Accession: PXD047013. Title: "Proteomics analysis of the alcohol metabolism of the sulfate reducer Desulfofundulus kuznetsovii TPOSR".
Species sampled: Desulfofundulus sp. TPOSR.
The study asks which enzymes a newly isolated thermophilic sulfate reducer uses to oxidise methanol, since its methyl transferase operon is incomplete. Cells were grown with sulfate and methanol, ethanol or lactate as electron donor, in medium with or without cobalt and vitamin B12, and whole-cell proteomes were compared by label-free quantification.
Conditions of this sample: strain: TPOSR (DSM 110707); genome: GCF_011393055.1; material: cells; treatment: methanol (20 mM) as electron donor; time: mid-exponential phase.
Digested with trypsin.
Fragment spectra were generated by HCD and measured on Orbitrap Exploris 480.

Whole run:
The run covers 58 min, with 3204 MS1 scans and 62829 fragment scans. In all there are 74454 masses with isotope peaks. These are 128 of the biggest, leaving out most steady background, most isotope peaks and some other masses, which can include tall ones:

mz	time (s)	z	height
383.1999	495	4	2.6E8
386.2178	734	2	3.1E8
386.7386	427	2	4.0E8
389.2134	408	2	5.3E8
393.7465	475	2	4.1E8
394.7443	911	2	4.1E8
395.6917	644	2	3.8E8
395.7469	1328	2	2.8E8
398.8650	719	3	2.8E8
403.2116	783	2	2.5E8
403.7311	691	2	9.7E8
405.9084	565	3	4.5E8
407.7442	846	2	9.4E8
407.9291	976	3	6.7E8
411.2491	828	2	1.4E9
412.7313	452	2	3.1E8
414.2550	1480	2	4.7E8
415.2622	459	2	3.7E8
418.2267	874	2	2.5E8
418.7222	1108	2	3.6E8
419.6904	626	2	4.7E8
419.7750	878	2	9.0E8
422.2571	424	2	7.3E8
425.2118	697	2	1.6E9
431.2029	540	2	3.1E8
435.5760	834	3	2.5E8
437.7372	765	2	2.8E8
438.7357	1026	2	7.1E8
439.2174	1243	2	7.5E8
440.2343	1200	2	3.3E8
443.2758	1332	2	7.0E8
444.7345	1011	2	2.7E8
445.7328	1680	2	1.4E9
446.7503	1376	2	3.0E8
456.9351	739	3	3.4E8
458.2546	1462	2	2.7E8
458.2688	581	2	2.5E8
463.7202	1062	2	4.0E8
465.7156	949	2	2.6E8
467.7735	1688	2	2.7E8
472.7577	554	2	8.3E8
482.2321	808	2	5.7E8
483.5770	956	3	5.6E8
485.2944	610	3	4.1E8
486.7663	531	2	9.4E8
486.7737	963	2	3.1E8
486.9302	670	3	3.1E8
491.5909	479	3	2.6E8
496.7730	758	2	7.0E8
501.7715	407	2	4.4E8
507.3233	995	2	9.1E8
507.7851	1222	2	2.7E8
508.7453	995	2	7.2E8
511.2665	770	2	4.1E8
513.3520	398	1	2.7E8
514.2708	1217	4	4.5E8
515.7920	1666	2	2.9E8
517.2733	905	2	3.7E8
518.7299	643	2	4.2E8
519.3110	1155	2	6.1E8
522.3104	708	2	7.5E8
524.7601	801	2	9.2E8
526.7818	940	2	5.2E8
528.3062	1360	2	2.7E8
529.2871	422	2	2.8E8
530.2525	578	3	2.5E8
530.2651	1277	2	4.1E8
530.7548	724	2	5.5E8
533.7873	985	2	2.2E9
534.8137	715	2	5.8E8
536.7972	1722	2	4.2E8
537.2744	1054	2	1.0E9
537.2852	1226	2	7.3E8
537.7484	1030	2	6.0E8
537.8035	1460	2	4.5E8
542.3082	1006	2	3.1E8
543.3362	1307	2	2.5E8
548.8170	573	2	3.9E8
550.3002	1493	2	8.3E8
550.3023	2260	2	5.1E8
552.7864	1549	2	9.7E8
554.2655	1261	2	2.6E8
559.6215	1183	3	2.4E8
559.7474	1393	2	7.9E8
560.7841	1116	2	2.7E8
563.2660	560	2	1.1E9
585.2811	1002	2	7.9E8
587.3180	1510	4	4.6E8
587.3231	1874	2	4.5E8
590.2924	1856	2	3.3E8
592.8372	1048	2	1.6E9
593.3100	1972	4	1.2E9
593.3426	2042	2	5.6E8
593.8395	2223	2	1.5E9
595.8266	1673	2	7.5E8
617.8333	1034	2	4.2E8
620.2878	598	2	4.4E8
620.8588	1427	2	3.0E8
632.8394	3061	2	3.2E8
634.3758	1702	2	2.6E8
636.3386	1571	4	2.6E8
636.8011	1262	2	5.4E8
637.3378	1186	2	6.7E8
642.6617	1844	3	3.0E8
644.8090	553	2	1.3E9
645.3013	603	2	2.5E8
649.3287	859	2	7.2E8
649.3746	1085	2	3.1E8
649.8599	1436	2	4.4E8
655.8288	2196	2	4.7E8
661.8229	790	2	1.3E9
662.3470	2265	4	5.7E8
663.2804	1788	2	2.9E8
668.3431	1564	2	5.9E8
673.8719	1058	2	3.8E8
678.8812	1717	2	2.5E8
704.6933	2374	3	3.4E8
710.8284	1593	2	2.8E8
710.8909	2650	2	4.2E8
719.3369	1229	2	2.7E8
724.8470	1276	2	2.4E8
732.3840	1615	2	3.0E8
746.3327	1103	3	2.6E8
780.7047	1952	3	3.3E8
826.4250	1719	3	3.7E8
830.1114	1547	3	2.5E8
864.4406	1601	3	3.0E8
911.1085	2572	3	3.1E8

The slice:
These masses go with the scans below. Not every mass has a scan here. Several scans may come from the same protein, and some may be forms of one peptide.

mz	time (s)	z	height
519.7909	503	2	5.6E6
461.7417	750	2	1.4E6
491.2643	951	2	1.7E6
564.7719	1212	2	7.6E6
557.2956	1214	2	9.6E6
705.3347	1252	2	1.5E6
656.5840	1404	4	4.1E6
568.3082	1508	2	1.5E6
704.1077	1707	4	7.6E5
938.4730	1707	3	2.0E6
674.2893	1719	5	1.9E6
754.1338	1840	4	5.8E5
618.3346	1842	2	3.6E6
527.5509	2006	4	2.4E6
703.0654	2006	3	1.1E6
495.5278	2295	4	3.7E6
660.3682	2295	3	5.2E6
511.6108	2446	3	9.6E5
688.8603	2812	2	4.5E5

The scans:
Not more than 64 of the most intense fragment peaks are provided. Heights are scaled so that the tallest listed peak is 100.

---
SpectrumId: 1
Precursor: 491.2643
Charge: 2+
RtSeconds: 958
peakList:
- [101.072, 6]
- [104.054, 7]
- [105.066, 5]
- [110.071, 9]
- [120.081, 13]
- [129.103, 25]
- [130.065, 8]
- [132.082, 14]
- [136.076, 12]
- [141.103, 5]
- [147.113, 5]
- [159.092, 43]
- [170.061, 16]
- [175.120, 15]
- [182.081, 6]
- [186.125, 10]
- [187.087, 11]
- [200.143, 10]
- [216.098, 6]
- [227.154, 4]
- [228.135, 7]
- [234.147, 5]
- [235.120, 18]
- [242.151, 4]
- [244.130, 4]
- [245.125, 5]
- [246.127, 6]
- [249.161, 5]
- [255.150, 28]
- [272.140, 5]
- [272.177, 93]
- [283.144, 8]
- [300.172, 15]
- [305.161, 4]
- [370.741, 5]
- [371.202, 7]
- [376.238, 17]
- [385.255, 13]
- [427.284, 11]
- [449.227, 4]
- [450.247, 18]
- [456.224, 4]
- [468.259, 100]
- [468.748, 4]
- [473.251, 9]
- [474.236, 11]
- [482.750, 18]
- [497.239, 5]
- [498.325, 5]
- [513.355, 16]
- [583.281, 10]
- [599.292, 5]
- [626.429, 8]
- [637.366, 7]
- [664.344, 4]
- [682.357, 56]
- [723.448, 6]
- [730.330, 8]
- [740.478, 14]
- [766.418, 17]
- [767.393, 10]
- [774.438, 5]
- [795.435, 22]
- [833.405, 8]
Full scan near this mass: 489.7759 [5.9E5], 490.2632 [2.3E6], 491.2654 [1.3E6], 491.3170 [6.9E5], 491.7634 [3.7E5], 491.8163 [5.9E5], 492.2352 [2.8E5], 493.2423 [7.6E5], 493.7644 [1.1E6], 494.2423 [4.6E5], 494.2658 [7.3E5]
Assignments:
| m/z | ion |
|---|---|
| 110.071 | immonium H |
| 129.103 | y1-H2O |
| 147.113 | y1 |
| 159.092 | immonium W |
| 234.147 | y2 |
| 235.120 | internal PH |
| 272.177 | a2 |
| 283.144 | y5-H2O++ |
| 300.172 | b2 |
| 371.202 | y3 |
| 450.247 | y4-H2O |
| 468.259 | y4 |
| 482.750 | precursor-NH3++ |
| 583.281 | y5 |
| 664.344 | y6-H2O |
| 682.357 | y6 |
| 795.435 | y7 |
Best match: WIVDPHSK
Conf.: confident
Protein: Uma2 family endonuclease (GFC01_02595, A0A6N7INJ3, Desulfofundulus thermobenzoicus)

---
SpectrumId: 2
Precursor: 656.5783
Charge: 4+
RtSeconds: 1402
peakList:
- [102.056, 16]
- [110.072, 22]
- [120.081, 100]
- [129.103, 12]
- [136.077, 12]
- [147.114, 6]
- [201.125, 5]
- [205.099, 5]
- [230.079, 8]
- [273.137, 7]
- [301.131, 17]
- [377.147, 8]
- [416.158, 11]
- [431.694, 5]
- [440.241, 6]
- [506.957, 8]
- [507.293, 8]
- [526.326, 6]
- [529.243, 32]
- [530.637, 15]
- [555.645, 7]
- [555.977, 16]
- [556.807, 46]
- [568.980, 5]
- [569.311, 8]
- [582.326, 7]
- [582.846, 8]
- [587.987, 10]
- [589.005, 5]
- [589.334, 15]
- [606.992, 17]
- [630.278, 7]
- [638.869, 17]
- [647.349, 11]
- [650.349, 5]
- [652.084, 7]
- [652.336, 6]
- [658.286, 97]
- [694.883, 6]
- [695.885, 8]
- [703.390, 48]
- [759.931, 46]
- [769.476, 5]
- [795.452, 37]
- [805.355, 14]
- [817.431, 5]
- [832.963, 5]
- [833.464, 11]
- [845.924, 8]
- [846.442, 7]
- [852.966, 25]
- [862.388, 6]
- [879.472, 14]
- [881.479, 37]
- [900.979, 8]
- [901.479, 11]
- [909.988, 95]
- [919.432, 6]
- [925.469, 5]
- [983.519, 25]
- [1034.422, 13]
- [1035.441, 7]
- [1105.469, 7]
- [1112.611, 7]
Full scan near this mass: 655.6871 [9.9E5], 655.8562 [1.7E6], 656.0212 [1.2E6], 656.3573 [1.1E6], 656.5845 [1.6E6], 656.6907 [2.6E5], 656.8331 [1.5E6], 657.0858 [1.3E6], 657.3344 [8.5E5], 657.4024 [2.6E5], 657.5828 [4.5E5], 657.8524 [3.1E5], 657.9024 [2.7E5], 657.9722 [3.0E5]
Assignments:
| m/z | ion |
|---|---|
| 102.056 | immonium E |
| 110.072 | immonium H |
| 120.081 | immonium F |
| 129.103 | y1-H2O |
| 136.077 | immonium Y |
| 147.114 | y1 |
| 205.099 | internal FG |
| 230.079 | internal GGD |
| 273.137 | a2 |
| 301.131 | b2 |
| 377.147 | internal FGGD |
| 416.158 | b3 |
| 431.694 | b7++ |
| 506.957 | y13+++ |
| 507.293 | y13+++ M+1 |
| 529.243 | b4 |
| 530.637 | y14+++ |
| 568.980 | y15+++ |
| 569.311 | y15+++ M+1 |
| 587.987 | y16+++ |
| 589.334 | y10++ |
| 606.992 | y17+++ |
| 638.869 | y11++ |
| 652.084 | precursor-H2O++++ |
| 652.336 | precursor-H2O++++ M+1 |
| 658.286 | b5 |
| 694.883 | y12-NH3++ |
| 703.390 | y12++ |
| 759.931 | y13++ |
| 769.476 | y7 |
| 795.452 | y14++ |
| 805.355 | b6 |
| 852.966 | y15++ |
| 881.479 | y16++ |
| 900.979 | y17-H2O++ |
| 901.479 | y17-NH3++ |
| 909.988 | y17++ |
| 983.519 | y18++ |
| 1034.422 | b9 |
| 1105.469 | b10 |
Best match: HYDLEFGGDALEVHRDAIRPGQK
Conf.: probable
Protein: Adenine phosphoribosyltransferase (apt, A0A1M6LXN9, Desulfofundulus thermosubterraneus)

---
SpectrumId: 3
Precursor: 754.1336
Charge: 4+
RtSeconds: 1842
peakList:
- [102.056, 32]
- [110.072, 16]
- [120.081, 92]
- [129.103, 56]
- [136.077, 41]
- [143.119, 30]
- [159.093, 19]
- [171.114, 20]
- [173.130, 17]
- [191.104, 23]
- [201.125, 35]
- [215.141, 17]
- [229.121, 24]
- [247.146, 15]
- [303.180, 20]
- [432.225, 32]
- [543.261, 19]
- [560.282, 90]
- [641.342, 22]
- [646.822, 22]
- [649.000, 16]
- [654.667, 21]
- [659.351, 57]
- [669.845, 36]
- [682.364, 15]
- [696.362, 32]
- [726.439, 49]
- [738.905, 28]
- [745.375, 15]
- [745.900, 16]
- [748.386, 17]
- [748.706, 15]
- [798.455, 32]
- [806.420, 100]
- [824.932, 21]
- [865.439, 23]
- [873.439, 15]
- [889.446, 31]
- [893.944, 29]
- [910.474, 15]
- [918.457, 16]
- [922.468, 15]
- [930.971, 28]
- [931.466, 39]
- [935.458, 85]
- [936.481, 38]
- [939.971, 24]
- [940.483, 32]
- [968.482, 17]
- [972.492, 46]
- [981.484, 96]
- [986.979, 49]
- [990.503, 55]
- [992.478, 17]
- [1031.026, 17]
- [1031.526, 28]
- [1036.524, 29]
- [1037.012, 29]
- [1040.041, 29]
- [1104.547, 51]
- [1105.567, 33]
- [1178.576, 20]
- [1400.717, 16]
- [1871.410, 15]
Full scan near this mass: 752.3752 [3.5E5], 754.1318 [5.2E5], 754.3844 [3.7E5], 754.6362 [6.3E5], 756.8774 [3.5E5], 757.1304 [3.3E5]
Assignments:
| m/z | ion |
|---|---|
| 102.056 | immonium E |
| 110.072 | immonium H |
| 120.081 | immonium F |
| 143.119 | internal LG-CO |
| 171.114 | internal LG |
| 173.130 | a2 |
| 201.125 | b2 |
| 229.121 | internal VE |
| 247.146 | internal FV |
| 303.180 | y3 |
| 432.225 | y4 |
| 543.261 | y5-NH3 |
| 560.282 | y5 |
| 641.342 | y6-H2O |
| 659.351 | y6 |
| 682.364 | b13++ |
| 738.905 | b14++ |
| 798.455 | b8 |
| 806.420 | y7 |
| 824.932 | b16++ |
| 889.446 | b17++ |
| 930.971 | b18-H2O++ |
| 931.466 | b18-NH3++ |
| 935.458 | y8 |
| 939.971 | b18++ |
| 981.484 | b19-H2O++ |
| 990.503 | b19++ |
| 1031.026 | b20-H2O++ |
| 1031.526 | b20-NH3++ |
| 1040.041 | b20++ |
| 1104.547 | b21++ |
Best match: SLGRVDGLINNSHLGDETTVEFVQEGAR
Conf.: confident
Protein: ATP synthase (SAMN02745219_02099, A0A1M6HU19, Desulfofundulus thermosubterraneus)

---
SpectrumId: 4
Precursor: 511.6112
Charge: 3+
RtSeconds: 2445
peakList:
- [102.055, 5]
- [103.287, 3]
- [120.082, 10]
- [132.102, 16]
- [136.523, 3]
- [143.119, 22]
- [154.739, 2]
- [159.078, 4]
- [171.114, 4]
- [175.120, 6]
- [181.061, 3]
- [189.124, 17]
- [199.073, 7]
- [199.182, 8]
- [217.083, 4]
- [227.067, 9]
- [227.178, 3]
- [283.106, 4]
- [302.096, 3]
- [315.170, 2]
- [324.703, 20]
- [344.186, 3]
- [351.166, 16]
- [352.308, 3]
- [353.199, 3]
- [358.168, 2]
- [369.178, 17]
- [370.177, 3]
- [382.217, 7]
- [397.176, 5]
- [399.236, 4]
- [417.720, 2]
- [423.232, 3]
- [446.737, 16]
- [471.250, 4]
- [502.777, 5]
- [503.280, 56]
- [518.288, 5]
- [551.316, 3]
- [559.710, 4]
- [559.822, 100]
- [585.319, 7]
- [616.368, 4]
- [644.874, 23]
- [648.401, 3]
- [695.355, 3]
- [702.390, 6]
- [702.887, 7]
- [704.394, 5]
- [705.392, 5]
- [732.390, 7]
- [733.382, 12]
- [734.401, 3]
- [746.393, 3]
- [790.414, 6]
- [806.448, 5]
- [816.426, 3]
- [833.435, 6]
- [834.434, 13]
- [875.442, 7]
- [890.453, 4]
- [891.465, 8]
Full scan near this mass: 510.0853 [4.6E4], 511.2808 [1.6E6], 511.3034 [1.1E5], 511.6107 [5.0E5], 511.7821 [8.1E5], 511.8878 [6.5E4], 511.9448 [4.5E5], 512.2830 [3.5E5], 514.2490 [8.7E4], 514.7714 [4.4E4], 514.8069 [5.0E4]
Assignments:
| m/z | ion |
|---|---|
| 102.055 | a1 |
| 120.082 | immonium F |
| 143.119 | internal GI-CO |
| 171.114 | internal GI |
| 175.120 | y1 |
| 199.182 | internal IL-CO |
| 217.083 | a2 |
| 227.067 | b2-H2O |
| 227.178 | internal IL |
| 302.096 | b3 |
| 324.703 | y5++ |
| 382.217 | y6++ |
| 397.176 | b4-H2O |
| 446.737 | y7++ |
| 471.250 | internal LLED |
| 503.280 | y8++ |
| 518.288 | y4-NH3 |
| 551.316 | y9-NH3++ |
| 559.822 | y9++ |
| 616.368 | y10++ |
| 644.874 | y11++ |
| 648.401 | y5 |
| 702.390 | y12++ |
| 702.887 | y12++ M+1 |
| 746.393 | y6-NH3 |
| 875.442 | y7-NH3 |
Best match: EDGILLEDIFGRR
Conf.: confident
Protein: Predicted RNA-binding protein (SAMN02745219_00572, A0A1M6C2Q7, Desulfofundulus thermosubterraneus)

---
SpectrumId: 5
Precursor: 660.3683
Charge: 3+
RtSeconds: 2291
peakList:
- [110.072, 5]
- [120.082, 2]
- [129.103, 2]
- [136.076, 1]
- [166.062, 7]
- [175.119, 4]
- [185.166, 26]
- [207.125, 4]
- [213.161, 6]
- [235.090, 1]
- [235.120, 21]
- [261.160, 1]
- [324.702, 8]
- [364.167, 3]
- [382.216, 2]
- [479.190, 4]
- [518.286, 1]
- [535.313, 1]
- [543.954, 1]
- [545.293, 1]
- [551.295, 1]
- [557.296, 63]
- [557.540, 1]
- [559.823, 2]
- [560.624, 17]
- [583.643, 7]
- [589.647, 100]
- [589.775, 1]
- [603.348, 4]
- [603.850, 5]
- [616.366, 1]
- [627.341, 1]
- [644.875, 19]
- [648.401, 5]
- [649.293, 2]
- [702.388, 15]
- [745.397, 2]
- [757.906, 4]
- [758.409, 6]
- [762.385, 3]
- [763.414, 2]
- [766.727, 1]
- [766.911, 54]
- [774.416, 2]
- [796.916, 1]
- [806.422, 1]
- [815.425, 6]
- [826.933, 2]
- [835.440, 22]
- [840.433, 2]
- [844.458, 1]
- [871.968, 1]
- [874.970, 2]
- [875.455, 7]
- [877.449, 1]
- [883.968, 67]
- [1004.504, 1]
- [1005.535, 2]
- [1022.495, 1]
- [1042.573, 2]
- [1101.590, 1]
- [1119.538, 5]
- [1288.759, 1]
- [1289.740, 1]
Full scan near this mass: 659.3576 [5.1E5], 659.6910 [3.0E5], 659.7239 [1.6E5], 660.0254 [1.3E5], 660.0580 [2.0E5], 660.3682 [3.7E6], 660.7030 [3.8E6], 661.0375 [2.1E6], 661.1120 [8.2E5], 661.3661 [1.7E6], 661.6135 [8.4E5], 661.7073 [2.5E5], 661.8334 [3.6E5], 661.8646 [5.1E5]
Relative to scan 4, the neutral mass is about 446.27 Da heavier. Shared peaks include that scan's y1, y5, y5++, y6++, y9++, y10++, y11++ and y12++.
Assignments:
| m/z | ion |
|---|---|
| 110.072 | immonium H |
| 120.082 | immonium F |
| 175.119 | y1 |
| 185.166 | a2 |
| 207.125 | internal PH-CO |
| 213.161 | b2 |
| 235.120 | internal PH |
| 261.160 | internal IF |
| 324.702 | y5++ |
| 382.216 | y6++ |
| 479.190 | internal PHED |
| 518.286 | y4-NH3 |
| 535.313 | y4 |
| 557.296 | y14+++ |
| 559.823 | y9++ |
| 589.647 | y15+++ |
| 616.366 | y10++ |
| 627.341 | y16+++ |
| 644.875 | y11++ |
| 648.401 | y5 |
| 649.293 | internal PHEDGI |
| 702.388 | y12++ |
| 757.906 | y13-H2O++ |
| 758.409 | y13-H2O++ M+1 |
| 766.911 | y13++ |
| 826.933 | y14-NH3++ |
| 835.440 | y14++ |
| 874.970 | y15-H2O++ |
| 875.455 | y15-NH3++ |
| 883.968 | y15++ |
Best match: VIPHEDGILLEDIFGRR
Conf.: confident
Protein: Predicted RNA-binding protein (SAMN02745219_00572, A0A1M6C2Q7, Desulfofundulus thermosubterraneus)

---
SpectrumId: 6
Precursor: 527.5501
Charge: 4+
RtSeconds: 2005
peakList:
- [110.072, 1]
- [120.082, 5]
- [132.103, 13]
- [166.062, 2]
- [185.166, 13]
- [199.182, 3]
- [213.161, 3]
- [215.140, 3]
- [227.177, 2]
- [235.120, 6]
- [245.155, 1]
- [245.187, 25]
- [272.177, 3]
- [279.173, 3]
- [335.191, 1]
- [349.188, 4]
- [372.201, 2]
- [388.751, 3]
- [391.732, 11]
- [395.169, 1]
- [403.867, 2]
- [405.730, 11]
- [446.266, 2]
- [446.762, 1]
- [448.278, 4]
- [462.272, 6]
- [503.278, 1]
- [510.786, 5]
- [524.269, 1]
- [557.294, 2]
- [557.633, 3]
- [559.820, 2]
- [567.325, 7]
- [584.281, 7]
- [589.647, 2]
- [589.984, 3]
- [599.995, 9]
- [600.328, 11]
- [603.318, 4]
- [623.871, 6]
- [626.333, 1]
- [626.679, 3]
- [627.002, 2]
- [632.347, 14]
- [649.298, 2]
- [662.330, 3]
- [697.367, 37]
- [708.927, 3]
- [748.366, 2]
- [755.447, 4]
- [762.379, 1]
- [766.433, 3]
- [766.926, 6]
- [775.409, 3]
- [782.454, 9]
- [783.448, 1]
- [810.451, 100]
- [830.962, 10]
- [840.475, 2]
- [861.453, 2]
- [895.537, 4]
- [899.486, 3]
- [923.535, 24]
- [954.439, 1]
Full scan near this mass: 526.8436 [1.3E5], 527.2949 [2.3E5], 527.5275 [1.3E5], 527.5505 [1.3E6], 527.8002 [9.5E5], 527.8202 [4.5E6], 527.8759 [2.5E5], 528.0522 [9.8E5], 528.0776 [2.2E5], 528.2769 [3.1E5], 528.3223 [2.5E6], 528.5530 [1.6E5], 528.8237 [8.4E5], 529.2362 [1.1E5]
Against scan 5, this peptide measures about 128.09 Da heavier. The peaks in common include scan 5's b2. Shifted by that mass, divided by the ion's charge: scan 5's y5++ to 388.751 (y6++ here), y6++ to 446.266 (y7++ here), y9++ to 623.871 (y10++ here), y11++ to 708.927 (y12++ here), y12++ to 766.433 (y13++ here).
Assignments:
| m/z | ion |
|---|---|
| 110.072 | immonium H |
| 120.082 | immonium F |
| 185.166 | a2 |
| 213.161 | b2 |
| 388.751 | y6++ |
| 446.266 | y7++ |
| 510.786 | y8++ |
| 567.325 | y9++ |
| 599.995 | y15+++ |
| 600.328 | y15+++ M+1 |
| 623.871 | y10++ |
| 632.347 | y16+++ |
| 649.298 | internal PHEDGI |
| 708.927 | y12++ |
| 748.366 | b7 |
| 766.433 | y13++ |
| 830.962 | y14++ |
| 861.453 | b8 |
| 899.486 | y15++ |
Best match: VIPHEDGILLEDIFGRRK
Conf.: confident
Protein: Predicted RNA-binding protein (SAMN02745219_00572, A0A1M6C2Q7, Desulfofundulus thermosubterraneus)

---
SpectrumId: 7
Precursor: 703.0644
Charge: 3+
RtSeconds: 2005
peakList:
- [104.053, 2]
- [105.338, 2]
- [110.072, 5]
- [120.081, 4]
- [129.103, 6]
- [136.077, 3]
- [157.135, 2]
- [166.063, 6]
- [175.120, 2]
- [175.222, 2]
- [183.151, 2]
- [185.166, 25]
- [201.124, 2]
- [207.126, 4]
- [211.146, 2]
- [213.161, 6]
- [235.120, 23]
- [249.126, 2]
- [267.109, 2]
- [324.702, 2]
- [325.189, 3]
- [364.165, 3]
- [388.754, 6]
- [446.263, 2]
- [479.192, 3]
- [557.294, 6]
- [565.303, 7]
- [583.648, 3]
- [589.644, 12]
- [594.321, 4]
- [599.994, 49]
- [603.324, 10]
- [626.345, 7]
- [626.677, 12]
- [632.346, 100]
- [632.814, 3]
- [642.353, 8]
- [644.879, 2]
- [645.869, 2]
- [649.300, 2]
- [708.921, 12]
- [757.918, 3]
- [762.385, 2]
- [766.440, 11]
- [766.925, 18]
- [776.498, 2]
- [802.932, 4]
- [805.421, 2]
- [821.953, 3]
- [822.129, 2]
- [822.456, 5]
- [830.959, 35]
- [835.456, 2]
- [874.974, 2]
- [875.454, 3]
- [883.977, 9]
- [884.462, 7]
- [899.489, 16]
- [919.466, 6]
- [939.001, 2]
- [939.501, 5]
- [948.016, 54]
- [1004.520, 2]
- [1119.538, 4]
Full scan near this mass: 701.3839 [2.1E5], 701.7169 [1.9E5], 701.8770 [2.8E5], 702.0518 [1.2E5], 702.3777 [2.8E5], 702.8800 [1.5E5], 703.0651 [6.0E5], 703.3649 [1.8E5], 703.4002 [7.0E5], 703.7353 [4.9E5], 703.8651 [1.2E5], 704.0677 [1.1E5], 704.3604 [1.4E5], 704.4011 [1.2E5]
Same neutral mass as scan 6, in a different charge state and at about the same time. Shared peaks include that scan's y6++, y7++, y12++, y13++, y14++, y15++, y15+++ and y16+++.
Assignments:
| m/z | ion |
|---|---|
| 110.072 | immonium H |
| 120.081 | immonium F |
| 129.103 | y1-H2O |
| 185.166 | a2 |
| 213.161 | b2 |
| 364.165 | internal PHE |
| 388.754 | y6++ |
| 446.263 | y7++ |
| 479.192 | internal PHED |
| 599.994 | y15+++ |
| 632.346 | y16+++ |
| 649.300 | internal PHEDGI |
| 708.921 | y12++ |
| 757.918 | y13-NH3++ |
| 766.440 | y13++ |
| 776.498 | y6 |
| 821.953 | y14-H2O++ |
| 822.456 | y14-NH3++ |
| 830.959 | y14++ |
| 899.489 | y15++ |
| 939.001 | y16-H2O++ |
| 939.501 | y16-NH3++ |
| 948.016 | y16++ |
Best match: VIPHEDGILLEDIFGRRK
Conf.: probable
Protein: Predicted RNA-binding protein (SAMN02745219_00572, A0A1M6C2Q7, Desulfofundulus thermosubterraneus)

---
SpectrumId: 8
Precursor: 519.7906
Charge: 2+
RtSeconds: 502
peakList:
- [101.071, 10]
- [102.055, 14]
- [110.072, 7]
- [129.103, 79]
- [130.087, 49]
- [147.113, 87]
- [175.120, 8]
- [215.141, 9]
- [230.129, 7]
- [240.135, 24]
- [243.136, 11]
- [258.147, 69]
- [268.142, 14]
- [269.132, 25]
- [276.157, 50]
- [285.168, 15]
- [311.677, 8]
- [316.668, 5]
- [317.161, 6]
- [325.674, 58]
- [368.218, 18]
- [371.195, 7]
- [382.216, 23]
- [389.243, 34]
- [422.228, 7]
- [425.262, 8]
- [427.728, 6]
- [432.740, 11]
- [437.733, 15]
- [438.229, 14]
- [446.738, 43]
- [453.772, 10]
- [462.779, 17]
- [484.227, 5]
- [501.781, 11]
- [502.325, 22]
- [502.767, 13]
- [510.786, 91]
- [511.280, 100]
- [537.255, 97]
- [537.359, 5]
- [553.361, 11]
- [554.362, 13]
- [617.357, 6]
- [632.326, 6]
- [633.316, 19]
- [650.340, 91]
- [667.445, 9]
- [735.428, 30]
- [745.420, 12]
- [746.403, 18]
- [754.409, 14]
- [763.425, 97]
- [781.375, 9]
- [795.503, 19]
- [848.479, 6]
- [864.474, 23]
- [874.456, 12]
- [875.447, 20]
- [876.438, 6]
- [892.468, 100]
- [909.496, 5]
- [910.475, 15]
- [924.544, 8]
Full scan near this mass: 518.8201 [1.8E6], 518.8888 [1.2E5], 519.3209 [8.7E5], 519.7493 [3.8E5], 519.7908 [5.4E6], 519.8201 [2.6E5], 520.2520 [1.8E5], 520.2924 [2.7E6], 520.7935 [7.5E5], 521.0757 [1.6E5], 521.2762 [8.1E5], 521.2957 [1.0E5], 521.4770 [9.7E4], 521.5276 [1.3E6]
Assignments:
| m/z | ion |
|---|---|
| 102.055 | immonium E |
| 129.103 | y1-H2O |
| 130.087 | y1-NH3 |
| 147.113 | y1 |
| 215.141 | internal LE-CO |
| 243.136 | internal LE |
| 258.147 | y2-H2O |
| 276.157 | y2 |
| 316.668 | b6-H2O++ |
| 317.161 | b6-NH3++ |
| 325.674 | b6++ |
| 382.216 | b7++ |
| 389.243 | y3 |
| 437.733 | b8-H2O++ |
| 438.229 | b8-NH3++ |
| 446.738 | b8++ |
| 510.786 | precursor-H2O++ |
| 511.280 | precursor-NH3++ |
| 632.326 | b6-H2O |
| 633.316 | b6-NH3 |
| 650.340 | b6 |
| 735.428 | a7 |
| 745.420 | b7-H2O |
| 746.403 | b7-NH3 |
| 763.425 | b7 |
| 864.474 | a8 |
| 874.456 | b8-H2O |
| 875.447 | b8-NH3 |
| 892.468 | b8 |
| 910.475 | y8 |
Best match: KM(ox)AGFVLEK
Conf.: probable
Protein: Uma2 family endonuclease (GFC01_02595, A0A6N7INJ3, Desulfofundulus thermobenzoicus)

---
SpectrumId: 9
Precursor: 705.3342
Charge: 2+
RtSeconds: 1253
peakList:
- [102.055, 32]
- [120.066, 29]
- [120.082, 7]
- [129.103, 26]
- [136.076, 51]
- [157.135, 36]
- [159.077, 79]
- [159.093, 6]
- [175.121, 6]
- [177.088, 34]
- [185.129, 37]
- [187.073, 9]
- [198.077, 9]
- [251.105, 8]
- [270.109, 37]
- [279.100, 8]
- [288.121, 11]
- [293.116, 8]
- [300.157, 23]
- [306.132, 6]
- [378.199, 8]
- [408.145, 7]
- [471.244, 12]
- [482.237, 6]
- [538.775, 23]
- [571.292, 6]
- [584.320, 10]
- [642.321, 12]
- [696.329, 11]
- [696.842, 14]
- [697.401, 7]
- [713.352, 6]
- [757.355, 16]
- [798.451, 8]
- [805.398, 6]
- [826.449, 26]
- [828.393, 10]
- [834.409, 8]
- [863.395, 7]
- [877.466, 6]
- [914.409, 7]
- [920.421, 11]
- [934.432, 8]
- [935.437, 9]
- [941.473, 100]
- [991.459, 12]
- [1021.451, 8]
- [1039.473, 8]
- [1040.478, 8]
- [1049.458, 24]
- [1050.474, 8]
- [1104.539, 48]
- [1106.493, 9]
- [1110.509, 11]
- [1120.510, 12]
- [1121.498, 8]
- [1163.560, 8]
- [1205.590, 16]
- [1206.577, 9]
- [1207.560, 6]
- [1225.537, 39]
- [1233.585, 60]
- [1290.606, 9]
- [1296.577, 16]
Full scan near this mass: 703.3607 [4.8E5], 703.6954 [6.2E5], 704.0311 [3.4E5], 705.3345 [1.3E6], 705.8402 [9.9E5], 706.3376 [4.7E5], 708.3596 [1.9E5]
Assignments:
| m/z | ion |
|---|---|
| 102.055 | y1-H2O |
| 120.066 | y1 |
| 136.076 | immonium Y |
| 157.135 | a2 |
| 159.077 | y2-H2O |
| 177.088 | y2 |
| 185.129 | b2 |
| 187.073 | internal AD |
| 251.105 | internal DY-CO |
| 279.100 | internal DY |
| 288.121 | y3-H2O |
| 293.116 | internal YE |
| 300.157 | b3 |
| 306.132 | y3 |
| 408.145 | internal EDY |
| 471.244 | b9++ |
| 584.320 | b6 |
| 696.329 | precursor-H2O++ |
| 697.401 | b7 |
| 798.451 | a8 |
| 826.449 | b8 |
| 941.473 | b9 |
| 1021.451 | y9-H2O |
| 1039.473 | y9 |
| 1040.478 | y9 M+1 |
| 1104.539 | b10 |
| 1110.509 | y10 |
| 1205.590 | a11 |
| 1225.537 | y11 |
| 1233.585 | b11 |
| 1290.606 | b12 |
| 1296.577 | y12 |
Best match: LADAGRIEDYEGT
Conf.: confident
Protein: Iron-sulfur cluster carrier protein (SAMN02745219_03435, A0A1M6MHC4, Desulfofundulus thermosubterraneus)

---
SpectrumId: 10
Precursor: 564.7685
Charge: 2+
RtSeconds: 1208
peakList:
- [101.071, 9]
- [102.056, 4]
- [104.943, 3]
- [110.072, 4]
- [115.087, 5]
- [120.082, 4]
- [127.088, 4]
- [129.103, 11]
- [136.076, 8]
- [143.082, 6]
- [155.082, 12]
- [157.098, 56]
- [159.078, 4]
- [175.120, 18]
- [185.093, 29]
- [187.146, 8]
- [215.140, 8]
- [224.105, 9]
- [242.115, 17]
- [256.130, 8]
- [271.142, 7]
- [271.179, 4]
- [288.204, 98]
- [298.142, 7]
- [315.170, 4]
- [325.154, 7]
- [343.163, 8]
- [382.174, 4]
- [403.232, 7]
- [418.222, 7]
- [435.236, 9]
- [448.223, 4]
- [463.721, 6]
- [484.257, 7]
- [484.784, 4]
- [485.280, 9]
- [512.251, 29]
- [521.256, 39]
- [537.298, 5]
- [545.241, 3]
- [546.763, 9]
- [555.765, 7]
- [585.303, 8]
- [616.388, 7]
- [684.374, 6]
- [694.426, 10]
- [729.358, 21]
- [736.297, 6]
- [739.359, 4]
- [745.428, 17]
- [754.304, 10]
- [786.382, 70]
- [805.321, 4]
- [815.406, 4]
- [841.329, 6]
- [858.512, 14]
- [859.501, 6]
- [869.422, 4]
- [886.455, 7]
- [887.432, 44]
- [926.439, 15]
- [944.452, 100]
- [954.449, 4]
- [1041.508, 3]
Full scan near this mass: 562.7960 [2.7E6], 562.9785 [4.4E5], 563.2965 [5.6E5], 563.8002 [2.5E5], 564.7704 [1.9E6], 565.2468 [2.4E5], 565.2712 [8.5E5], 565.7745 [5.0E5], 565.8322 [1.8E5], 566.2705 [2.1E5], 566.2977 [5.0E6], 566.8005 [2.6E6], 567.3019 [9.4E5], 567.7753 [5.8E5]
Assignments:
| m/z | ion |
|---|---|
| 127.088 | internal PG-CO |
| 136.076 | immonium Y |
| 155.082 | internal PG |
| 157.098 | a2 |
| 159.078 | internal GT |
| 175.120 | y1 |
| 185.093 | b2 |
| 224.105 | b3-H2O |
| 242.115 | b3 |
| 256.130 | internal PGT |
| 271.179 | y2-NH3 |
| 288.204 | y2 |
| 315.170 | a4 |
| 325.154 | b4-H2O |
| 343.163 | b4 |
| 382.174 | b5-H2O |
| 403.232 | y3 |
| 463.721 | y8-H2O++ |
| 512.251 | y9-H2O++ |
| 521.256 | y9++ |
| 545.241 | b6-H2O |
| 555.765 | precursor-H2O++ |
| 729.358 | y5 |
| 786.382 | y6 |
| 869.422 | y7-H2O |
| 887.432 | y7 |
| 926.439 | y8-H2O |
| 944.452 | y8 |
| 1041.508 | y9 |
Best match: SPGTGYYDLR
Conf.: probable
Protein: Uma2 family endonuclease (GFC01_02595, A0A6N7INJ3, Desulfofundulus thermobenzoicus)

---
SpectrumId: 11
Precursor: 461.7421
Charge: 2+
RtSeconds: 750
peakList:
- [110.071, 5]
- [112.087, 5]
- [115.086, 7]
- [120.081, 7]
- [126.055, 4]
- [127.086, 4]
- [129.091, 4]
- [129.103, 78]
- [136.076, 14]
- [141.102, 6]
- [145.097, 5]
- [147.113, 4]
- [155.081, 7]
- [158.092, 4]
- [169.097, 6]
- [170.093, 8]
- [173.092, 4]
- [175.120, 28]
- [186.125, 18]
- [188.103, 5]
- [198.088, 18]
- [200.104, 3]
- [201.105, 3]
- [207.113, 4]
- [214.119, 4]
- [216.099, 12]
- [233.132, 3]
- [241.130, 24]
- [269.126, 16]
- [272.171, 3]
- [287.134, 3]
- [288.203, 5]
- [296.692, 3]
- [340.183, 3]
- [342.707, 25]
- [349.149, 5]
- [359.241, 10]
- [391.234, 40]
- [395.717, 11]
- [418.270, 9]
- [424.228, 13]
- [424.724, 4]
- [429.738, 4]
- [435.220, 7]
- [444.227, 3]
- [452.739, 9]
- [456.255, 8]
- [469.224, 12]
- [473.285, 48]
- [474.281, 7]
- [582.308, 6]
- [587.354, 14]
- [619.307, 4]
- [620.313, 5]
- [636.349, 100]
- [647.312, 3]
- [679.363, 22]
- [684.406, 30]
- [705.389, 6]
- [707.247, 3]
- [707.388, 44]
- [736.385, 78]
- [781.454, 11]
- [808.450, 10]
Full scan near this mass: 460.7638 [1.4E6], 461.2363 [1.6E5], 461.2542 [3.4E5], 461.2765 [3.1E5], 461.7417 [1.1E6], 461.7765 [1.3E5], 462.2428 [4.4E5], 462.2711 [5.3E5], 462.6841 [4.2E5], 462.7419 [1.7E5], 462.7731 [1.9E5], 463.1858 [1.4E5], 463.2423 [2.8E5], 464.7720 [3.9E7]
Assignments:
| m/z | ion |
|---|---|
| 112.087 | immonium R-NH3 |
| 136.076 | immonium Y |
| 145.097 | internal TA-CO |
| 155.081 | internal TA-H2O |
| 158.092 | y1-NH3 |
| 173.092 | internal TA |
| 175.120 | y1 |
| 188.103 | a3 |
| 198.088 | b3-H2O |
| 216.099 | b3 |
| 269.126 | b4-H2O |
| 287.134 | b4 |
| 288.203 | y2 |
| 349.149 | internal AYN |
| 359.241 | y3 |
| 395.717 | y7-H2O++ |
| 424.228 | y8-H2O++ |
| 452.739 | precursor-H2O++ |
| 456.255 | y4-NH3 |
| 473.285 | y4 |
| 636.349 | y5 |
| 707.388 | y6 |
Best match: GGTAYNAIR
Conf.: confident
Protein: Adenine phosphoribosyltransferase (apt, A0A1M6LXN9, Desulfofundulus thermosubterraneus)

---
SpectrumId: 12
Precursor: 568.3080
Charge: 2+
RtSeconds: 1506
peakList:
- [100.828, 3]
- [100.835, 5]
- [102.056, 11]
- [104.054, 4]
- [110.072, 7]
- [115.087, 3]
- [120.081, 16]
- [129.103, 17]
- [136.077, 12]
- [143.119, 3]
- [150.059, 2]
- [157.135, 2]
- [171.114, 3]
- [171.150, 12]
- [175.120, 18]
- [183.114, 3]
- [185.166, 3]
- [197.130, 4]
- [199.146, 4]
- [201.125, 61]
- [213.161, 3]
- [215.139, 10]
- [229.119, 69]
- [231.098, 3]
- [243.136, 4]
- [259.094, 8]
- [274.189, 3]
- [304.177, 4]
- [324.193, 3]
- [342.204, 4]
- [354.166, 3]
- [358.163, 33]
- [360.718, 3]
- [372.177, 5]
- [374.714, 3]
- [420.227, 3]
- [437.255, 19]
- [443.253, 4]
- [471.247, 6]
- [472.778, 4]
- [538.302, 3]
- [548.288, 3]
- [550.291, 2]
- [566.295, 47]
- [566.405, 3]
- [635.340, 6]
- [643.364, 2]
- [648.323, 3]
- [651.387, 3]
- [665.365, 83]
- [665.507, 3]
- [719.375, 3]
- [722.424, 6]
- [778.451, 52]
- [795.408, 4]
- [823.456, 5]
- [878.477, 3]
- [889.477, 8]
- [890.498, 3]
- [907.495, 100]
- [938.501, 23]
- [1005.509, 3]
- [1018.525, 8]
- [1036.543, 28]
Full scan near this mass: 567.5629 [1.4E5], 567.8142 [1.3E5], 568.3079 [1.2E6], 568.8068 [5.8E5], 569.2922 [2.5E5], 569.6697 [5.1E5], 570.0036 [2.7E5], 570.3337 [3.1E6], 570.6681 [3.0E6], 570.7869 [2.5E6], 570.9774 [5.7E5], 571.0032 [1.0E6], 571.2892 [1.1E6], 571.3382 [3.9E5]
Assignments:
| m/z | ion |
|---|---|
| 102.056 | immonium E |
| 136.077 | immonium Y |
| 175.120 | y1 |
| 185.166 | internal IV-CO |
| 201.125 | a2 |
| 213.161 | internal IV |
| 215.139 | internal EI-CO |
| 229.119 | b2 |
| 231.098 | internal EE-CO |
| 243.136 | internal EI |
| 259.094 | internal EE |
| 274.189 | y2 |
| 324.193 | internal EIV-H2O |
| 342.204 | internal EIV |
| 354.166 | internal EEI-H2O |
| 358.163 | b3 |
| 372.177 | internal EEI |
| 420.227 | y3-NH3 |
| 437.255 | y3 |
| 443.253 | a4 |
| 471.247 | b4 |
| 548.288 | y4-H2O |
| 566.295 | y4 |
| 665.365 | y5 |
| 778.451 | y6 |
| 889.477 | y7-H2O |
| 907.495 | y7 |
| 1018.525 | y8-H2O |
| 1036.543 | y8 |
Best match: VEEIVEYVR
Conf.: confident
Protein: ATP synthase (SAMN02745219_02099, A0A1M6HU19, Desulfofundulus thermosubterraneus)

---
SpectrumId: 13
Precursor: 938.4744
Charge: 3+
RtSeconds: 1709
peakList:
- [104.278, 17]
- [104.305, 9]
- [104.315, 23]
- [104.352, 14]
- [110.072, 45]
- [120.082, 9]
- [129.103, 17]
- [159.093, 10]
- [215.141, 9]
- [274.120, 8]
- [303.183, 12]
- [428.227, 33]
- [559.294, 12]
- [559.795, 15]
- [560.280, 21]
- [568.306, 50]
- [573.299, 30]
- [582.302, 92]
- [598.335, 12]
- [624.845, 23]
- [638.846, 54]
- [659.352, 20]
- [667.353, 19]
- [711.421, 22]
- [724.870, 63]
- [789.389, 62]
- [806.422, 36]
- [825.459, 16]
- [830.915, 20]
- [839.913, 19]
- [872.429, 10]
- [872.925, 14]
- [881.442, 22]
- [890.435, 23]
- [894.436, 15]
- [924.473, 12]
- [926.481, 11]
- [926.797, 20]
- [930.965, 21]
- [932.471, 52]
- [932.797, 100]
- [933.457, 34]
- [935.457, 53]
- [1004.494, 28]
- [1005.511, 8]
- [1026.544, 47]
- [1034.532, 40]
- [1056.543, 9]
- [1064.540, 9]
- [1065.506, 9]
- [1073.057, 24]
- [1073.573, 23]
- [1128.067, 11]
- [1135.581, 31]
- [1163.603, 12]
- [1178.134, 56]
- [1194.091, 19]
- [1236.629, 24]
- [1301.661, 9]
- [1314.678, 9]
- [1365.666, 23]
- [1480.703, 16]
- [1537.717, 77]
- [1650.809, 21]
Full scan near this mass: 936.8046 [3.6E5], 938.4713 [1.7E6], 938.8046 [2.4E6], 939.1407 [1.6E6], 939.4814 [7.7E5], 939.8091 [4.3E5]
Against scan 3, this peptide measures about 200.10 Da lighter. Recurring here: scan 3's y3, y5, y6, y7 and y8. Moved by the same mass, divided by the ion's charge: scan 3's b13++ to 582.302 (b11++ here), b14++ to 638.846 (b12++ here), b16++ to 724.870 (b14++ here), b17++ to 789.389 (b15++ here), b18++ to 839.913 (b16++ here).
Assignments:
| m/z | ion |
|---|---|
| 110.072 | immonium H |
| 120.082 | immonium F |
| 303.183 | y3 |
| 428.227 | b4 |
| 559.294 | y10-H2O++ |
| 559.795 | y10-H2O++ M+1 |
| 560.280 | y5 |
| 573.299 | b11-H2O++ |
| 582.302 | b11++ |
| 598.335 | b6 |
| 638.846 | b12++ |
| 659.352 | y6 |
| 667.353 | b13++ |
| 711.421 | b7 |
| 724.870 | b14++ |
| 789.389 | b15++ |
| 806.422 | y7 |
| 825.459 | b8 |
| 830.915 | b16-H2O++ |
| 839.913 | b16++ |
| 881.442 | b17-H2O++ |
| 890.435 | b17++ |
| 894.436 | y16++ |
| 930.965 | b18-H2O++ |
| 932.471 | precursor-H2O+++ |
| 932.797 | precursor-NH3+++ |
| 935.457 | y8 |
| 1004.494 | b19++ |
| 1026.544 | b10 |
| 1034.532 | y9 |
| 1135.581 | y10 |
| 1163.603 | b11 |
| 1236.629 | y11 |
| 1365.666 | y12 |
| 1480.703 | y13 |
| 1537.717 | y14 |
| 1650.809 | y15 |
Best match: GRVDGLINNSHLGDETTVEFVQEGAR
Conf.: confident
Protein: ATP synthase (SAMN02745219_02099, A0A1M6HU19, Desulfofundulus thermosubterraneus)

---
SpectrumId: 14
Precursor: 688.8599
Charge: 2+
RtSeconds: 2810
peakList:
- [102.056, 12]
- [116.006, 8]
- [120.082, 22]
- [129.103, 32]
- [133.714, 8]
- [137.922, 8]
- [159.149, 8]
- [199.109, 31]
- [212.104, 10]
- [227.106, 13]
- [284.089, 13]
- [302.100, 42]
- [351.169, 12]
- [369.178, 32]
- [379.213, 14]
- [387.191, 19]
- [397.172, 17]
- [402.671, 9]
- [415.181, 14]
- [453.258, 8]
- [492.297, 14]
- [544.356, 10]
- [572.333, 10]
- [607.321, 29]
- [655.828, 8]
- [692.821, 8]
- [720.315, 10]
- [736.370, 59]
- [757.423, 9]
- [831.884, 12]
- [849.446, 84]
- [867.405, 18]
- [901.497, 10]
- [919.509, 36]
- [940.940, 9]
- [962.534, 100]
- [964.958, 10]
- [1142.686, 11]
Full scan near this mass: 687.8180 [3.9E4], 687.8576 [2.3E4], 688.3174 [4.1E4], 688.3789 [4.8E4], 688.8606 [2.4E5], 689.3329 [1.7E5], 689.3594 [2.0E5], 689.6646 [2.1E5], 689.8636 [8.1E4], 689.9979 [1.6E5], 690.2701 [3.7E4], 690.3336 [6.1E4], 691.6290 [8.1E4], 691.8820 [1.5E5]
Assignments:
| m/z | ion |
|---|---|
| 102.056 | a1 |
| 120.082 | immonium F |
| 284.089 | b3-H2O |
| 302.100 | b3 |
| 379.213 | y3 |
| 387.191 | a4 |
| 397.172 | b4-H2O |
| 415.181 | b4 |
| 492.297 | y4 |
| 607.321 | y5 |
| 736.370 | y6 |
| 849.446 | y7 |
| 867.405 | b8-H2O |
| 962.534 | y8 |
Best match: EDGILLEDIFGR
Conf.: confident
Protein: Predicted RNA-binding protein (SAMN02745219_00572, A0A1M6C2Q7, Desulfofundulus thermosubterraneus)

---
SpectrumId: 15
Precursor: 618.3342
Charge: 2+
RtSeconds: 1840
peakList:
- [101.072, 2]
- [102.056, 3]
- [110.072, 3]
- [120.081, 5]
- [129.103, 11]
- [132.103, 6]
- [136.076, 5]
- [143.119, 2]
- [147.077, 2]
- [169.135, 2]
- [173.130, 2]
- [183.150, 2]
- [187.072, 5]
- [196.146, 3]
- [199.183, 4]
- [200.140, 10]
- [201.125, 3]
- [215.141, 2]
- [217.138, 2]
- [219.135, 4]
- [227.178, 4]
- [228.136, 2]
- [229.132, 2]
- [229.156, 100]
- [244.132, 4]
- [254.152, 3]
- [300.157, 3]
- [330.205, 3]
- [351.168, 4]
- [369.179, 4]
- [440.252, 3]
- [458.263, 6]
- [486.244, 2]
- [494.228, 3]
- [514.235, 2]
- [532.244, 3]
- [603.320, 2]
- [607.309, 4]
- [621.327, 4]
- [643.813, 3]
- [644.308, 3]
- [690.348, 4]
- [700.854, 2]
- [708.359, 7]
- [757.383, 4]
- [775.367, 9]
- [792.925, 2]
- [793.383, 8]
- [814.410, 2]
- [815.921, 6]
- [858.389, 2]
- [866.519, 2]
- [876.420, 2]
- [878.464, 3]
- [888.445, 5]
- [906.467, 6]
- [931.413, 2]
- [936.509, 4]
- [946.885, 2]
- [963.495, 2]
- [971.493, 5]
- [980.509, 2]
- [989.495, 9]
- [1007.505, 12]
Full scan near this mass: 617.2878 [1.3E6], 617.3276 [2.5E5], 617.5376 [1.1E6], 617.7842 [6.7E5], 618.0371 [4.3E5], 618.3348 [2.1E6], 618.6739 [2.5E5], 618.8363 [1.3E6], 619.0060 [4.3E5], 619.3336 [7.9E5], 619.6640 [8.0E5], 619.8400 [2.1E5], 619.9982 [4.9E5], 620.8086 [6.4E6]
Assignments:
| m/z | ion |
|---|---|
| 102.056 | a1 |
| 132.103 | y1 |
| 136.076 | immonium Y |
| 173.130 | internal IS-CO |
| 187.072 | b2 |
| 201.125 | internal IS |
| 215.141 | internal IT |
| 229.156 | y2 |
| 244.132 | internal KD |
| 300.157 | b3 |
| 330.205 | y3 |
| 369.179 | b4-H2O |
| 458.263 | internal KDIT |
| 494.228 | internal SYKD |
| 532.244 | b5-H2O |
| 775.367 | b7-H2O |
| 793.383 | b7 |
| 878.464 | a8 |
| 888.445 | b8-H2O |
| 906.467 | b8 |
| 936.509 | y8 |
| 989.495 | b9-H2O |
| 1007.505 | b9 |
Best match: EGISYKDITPL
Conf.: confident
Protein: Adenine phosphoribosyltransferase (apt, A0A1M6LXN9, Desulfofundulus thermosubterraneus)

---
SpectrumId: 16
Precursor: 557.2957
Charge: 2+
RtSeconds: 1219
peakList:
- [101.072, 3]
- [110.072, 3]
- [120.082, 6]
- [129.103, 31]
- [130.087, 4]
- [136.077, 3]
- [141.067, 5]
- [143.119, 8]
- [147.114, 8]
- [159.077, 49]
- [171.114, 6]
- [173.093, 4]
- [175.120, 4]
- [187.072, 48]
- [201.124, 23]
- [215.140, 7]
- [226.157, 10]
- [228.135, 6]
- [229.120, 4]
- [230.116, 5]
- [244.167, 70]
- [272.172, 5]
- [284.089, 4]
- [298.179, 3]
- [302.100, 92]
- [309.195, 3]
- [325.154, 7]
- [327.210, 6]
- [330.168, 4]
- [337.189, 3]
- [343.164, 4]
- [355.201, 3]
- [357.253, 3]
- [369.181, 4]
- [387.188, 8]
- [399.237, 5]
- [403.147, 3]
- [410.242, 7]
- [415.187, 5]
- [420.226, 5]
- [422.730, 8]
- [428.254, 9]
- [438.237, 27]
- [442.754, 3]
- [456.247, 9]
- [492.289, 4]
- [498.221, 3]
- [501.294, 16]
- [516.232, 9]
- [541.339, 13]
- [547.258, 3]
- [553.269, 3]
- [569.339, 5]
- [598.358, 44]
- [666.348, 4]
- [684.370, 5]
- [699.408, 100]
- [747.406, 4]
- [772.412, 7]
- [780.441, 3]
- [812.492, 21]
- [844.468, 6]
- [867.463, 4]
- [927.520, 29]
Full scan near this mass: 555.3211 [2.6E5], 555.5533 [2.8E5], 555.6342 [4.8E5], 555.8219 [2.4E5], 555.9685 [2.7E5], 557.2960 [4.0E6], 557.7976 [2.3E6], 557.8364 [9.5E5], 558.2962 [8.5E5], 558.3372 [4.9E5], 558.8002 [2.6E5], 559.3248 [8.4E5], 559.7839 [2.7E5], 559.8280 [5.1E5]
Assignments:
| m/z | ion |
|---|---|
| 129.103 | y1-H2O |
| 130.087 | y1-NH3 |
| 147.114 | y1 |
| 159.077 | a2 |
| 187.072 | b2 |
| 201.124 | internal SI |
| 215.140 | internal IT |
| 226.157 | y2-H2O |
| 229.120 | internal DI |
| 244.167 | y2 |
| 284.089 | b3-H2O |
| 298.179 | internal PSI |
| 302.100 | b3 |
| 330.168 | internal DIT |
| 343.164 | internal TGPS |
| 355.201 | internal GPSI |
| 357.253 | y3 |
| 387.188 | a4 |
| 415.187 | b4 |
| 498.221 | b5-H2O |
| 516.232 | b5 |
| 541.339 | y5 |
| 598.358 | y6 |
| 699.408 | y7 |
| 812.492 | y8 |
| 927.520 | y9 |
Best match: DADITGPSIPK
Conf.: confident
Protein: Iron-sulfur cluster carrier protein (SAMN02745219_03435, A0A1M6MHC4, Desulfofundulus thermosubterraneus)

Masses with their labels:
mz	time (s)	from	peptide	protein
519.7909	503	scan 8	KM(ox)AGFVLEK	Uma2 family endonuclease (A0A6N7INJ3)
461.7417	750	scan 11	GGTAYNAIR	apt
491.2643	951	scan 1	WIVDPHSK	Uma2 family endonuclease (A0A6N7INJ3)
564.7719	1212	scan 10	SPGTGYYDLR	Uma2 family endonuclease (A0A6N7INJ3)
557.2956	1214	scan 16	DADITGPSIPK	Iron-sulfur cluster carrier protein (A0A1M6MHC4)
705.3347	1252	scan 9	LADAGRIEDYEGT	Iron-sulfur cluster carrier protein (A0A1M6MHC4)
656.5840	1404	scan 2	HYDLEFGGDALEVHRDAIRPGQK	apt
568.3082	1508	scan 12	VEEIVEYVR	ATP synthase (A0A1M6HU19)
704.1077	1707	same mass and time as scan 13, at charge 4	GRVDGLINNSHLGDETTVEFVQEGAR	ATP synthase (A0A1M6HU19)
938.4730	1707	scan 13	GRVDGLINNSHLGDETTVEFVQEGAR	ATP synthase (A0A1M6HU19)
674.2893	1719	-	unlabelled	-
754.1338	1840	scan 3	SLGRVDGLINNSHLGDETTVEFVQEGAR	ATP synthase (A0A1M6HU19)
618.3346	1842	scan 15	EGISYKDITPL	apt
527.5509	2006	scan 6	VIPHEDGILLEDIFGRRK	Predicted RNA-binding protein (A0A1M6C2Q7)
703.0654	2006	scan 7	VIPHEDGILLEDIFGRRK	Predicted RNA-binding protein (A0A1M6C2Q7)
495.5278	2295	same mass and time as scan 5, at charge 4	VIPHEDGILLEDIFGRR	Predicted RNA-binding protein (A0A1M6C2Q7)
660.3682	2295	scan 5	VIPHEDGILLEDIFGRR	Predicted RNA-binding protein (A0A1M6C2Q7)
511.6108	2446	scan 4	EDGILLEDIFGRR	Predicted RNA-binding protein (A0A1M6C2Q7)
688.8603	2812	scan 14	EDGILLEDIFGR	Predicted RNA-binding protein (A0A1M6C2Q7)

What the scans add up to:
- Scans 1, 8 and 10: 3 peptides of Uma2 family endonuclease (GFC01_02595, A0A6N7INJ3, Desulfofundulus thermobenzoicus). These scans cover residues 56-64, 116-125 and 140-147 of its 187 residues.
- Scans 2, 11 and 15: 3 peptides of Adenine phosphoribosyltransferase (apt, A0A1M6LXN9, Desulfofundulus thermosubterraneus). These scans cover residues 16-26, 91-113 and 124-132 of its 172 residues.
- Scans 3, 12 and 13: 3 peptides of ATP synthase (SAMN02745219_02099, A0A1M6HU19, Desulfofundulus thermosubterraneus). These scans cover residues 143-179 of its 227 residues.
- Scans 4, 5, 6, 7 and 14: 4 peptides of Predicted RNA-binding protein (SAMN02745219_00572, A0A1M6C2Q7, Desulfofundulus thermosubterraneus). These scans cover residues 24-41 of its 63 residues.
- Scans 9 and 16: 2 peptides of Iron-sulfur cluster carrier protein (SAMN02745219_03435, A0A1M6MHC4, Desulfofundulus thermosubterraneus). These scans cover residues 73-83 and 252-264 of its 283 residues.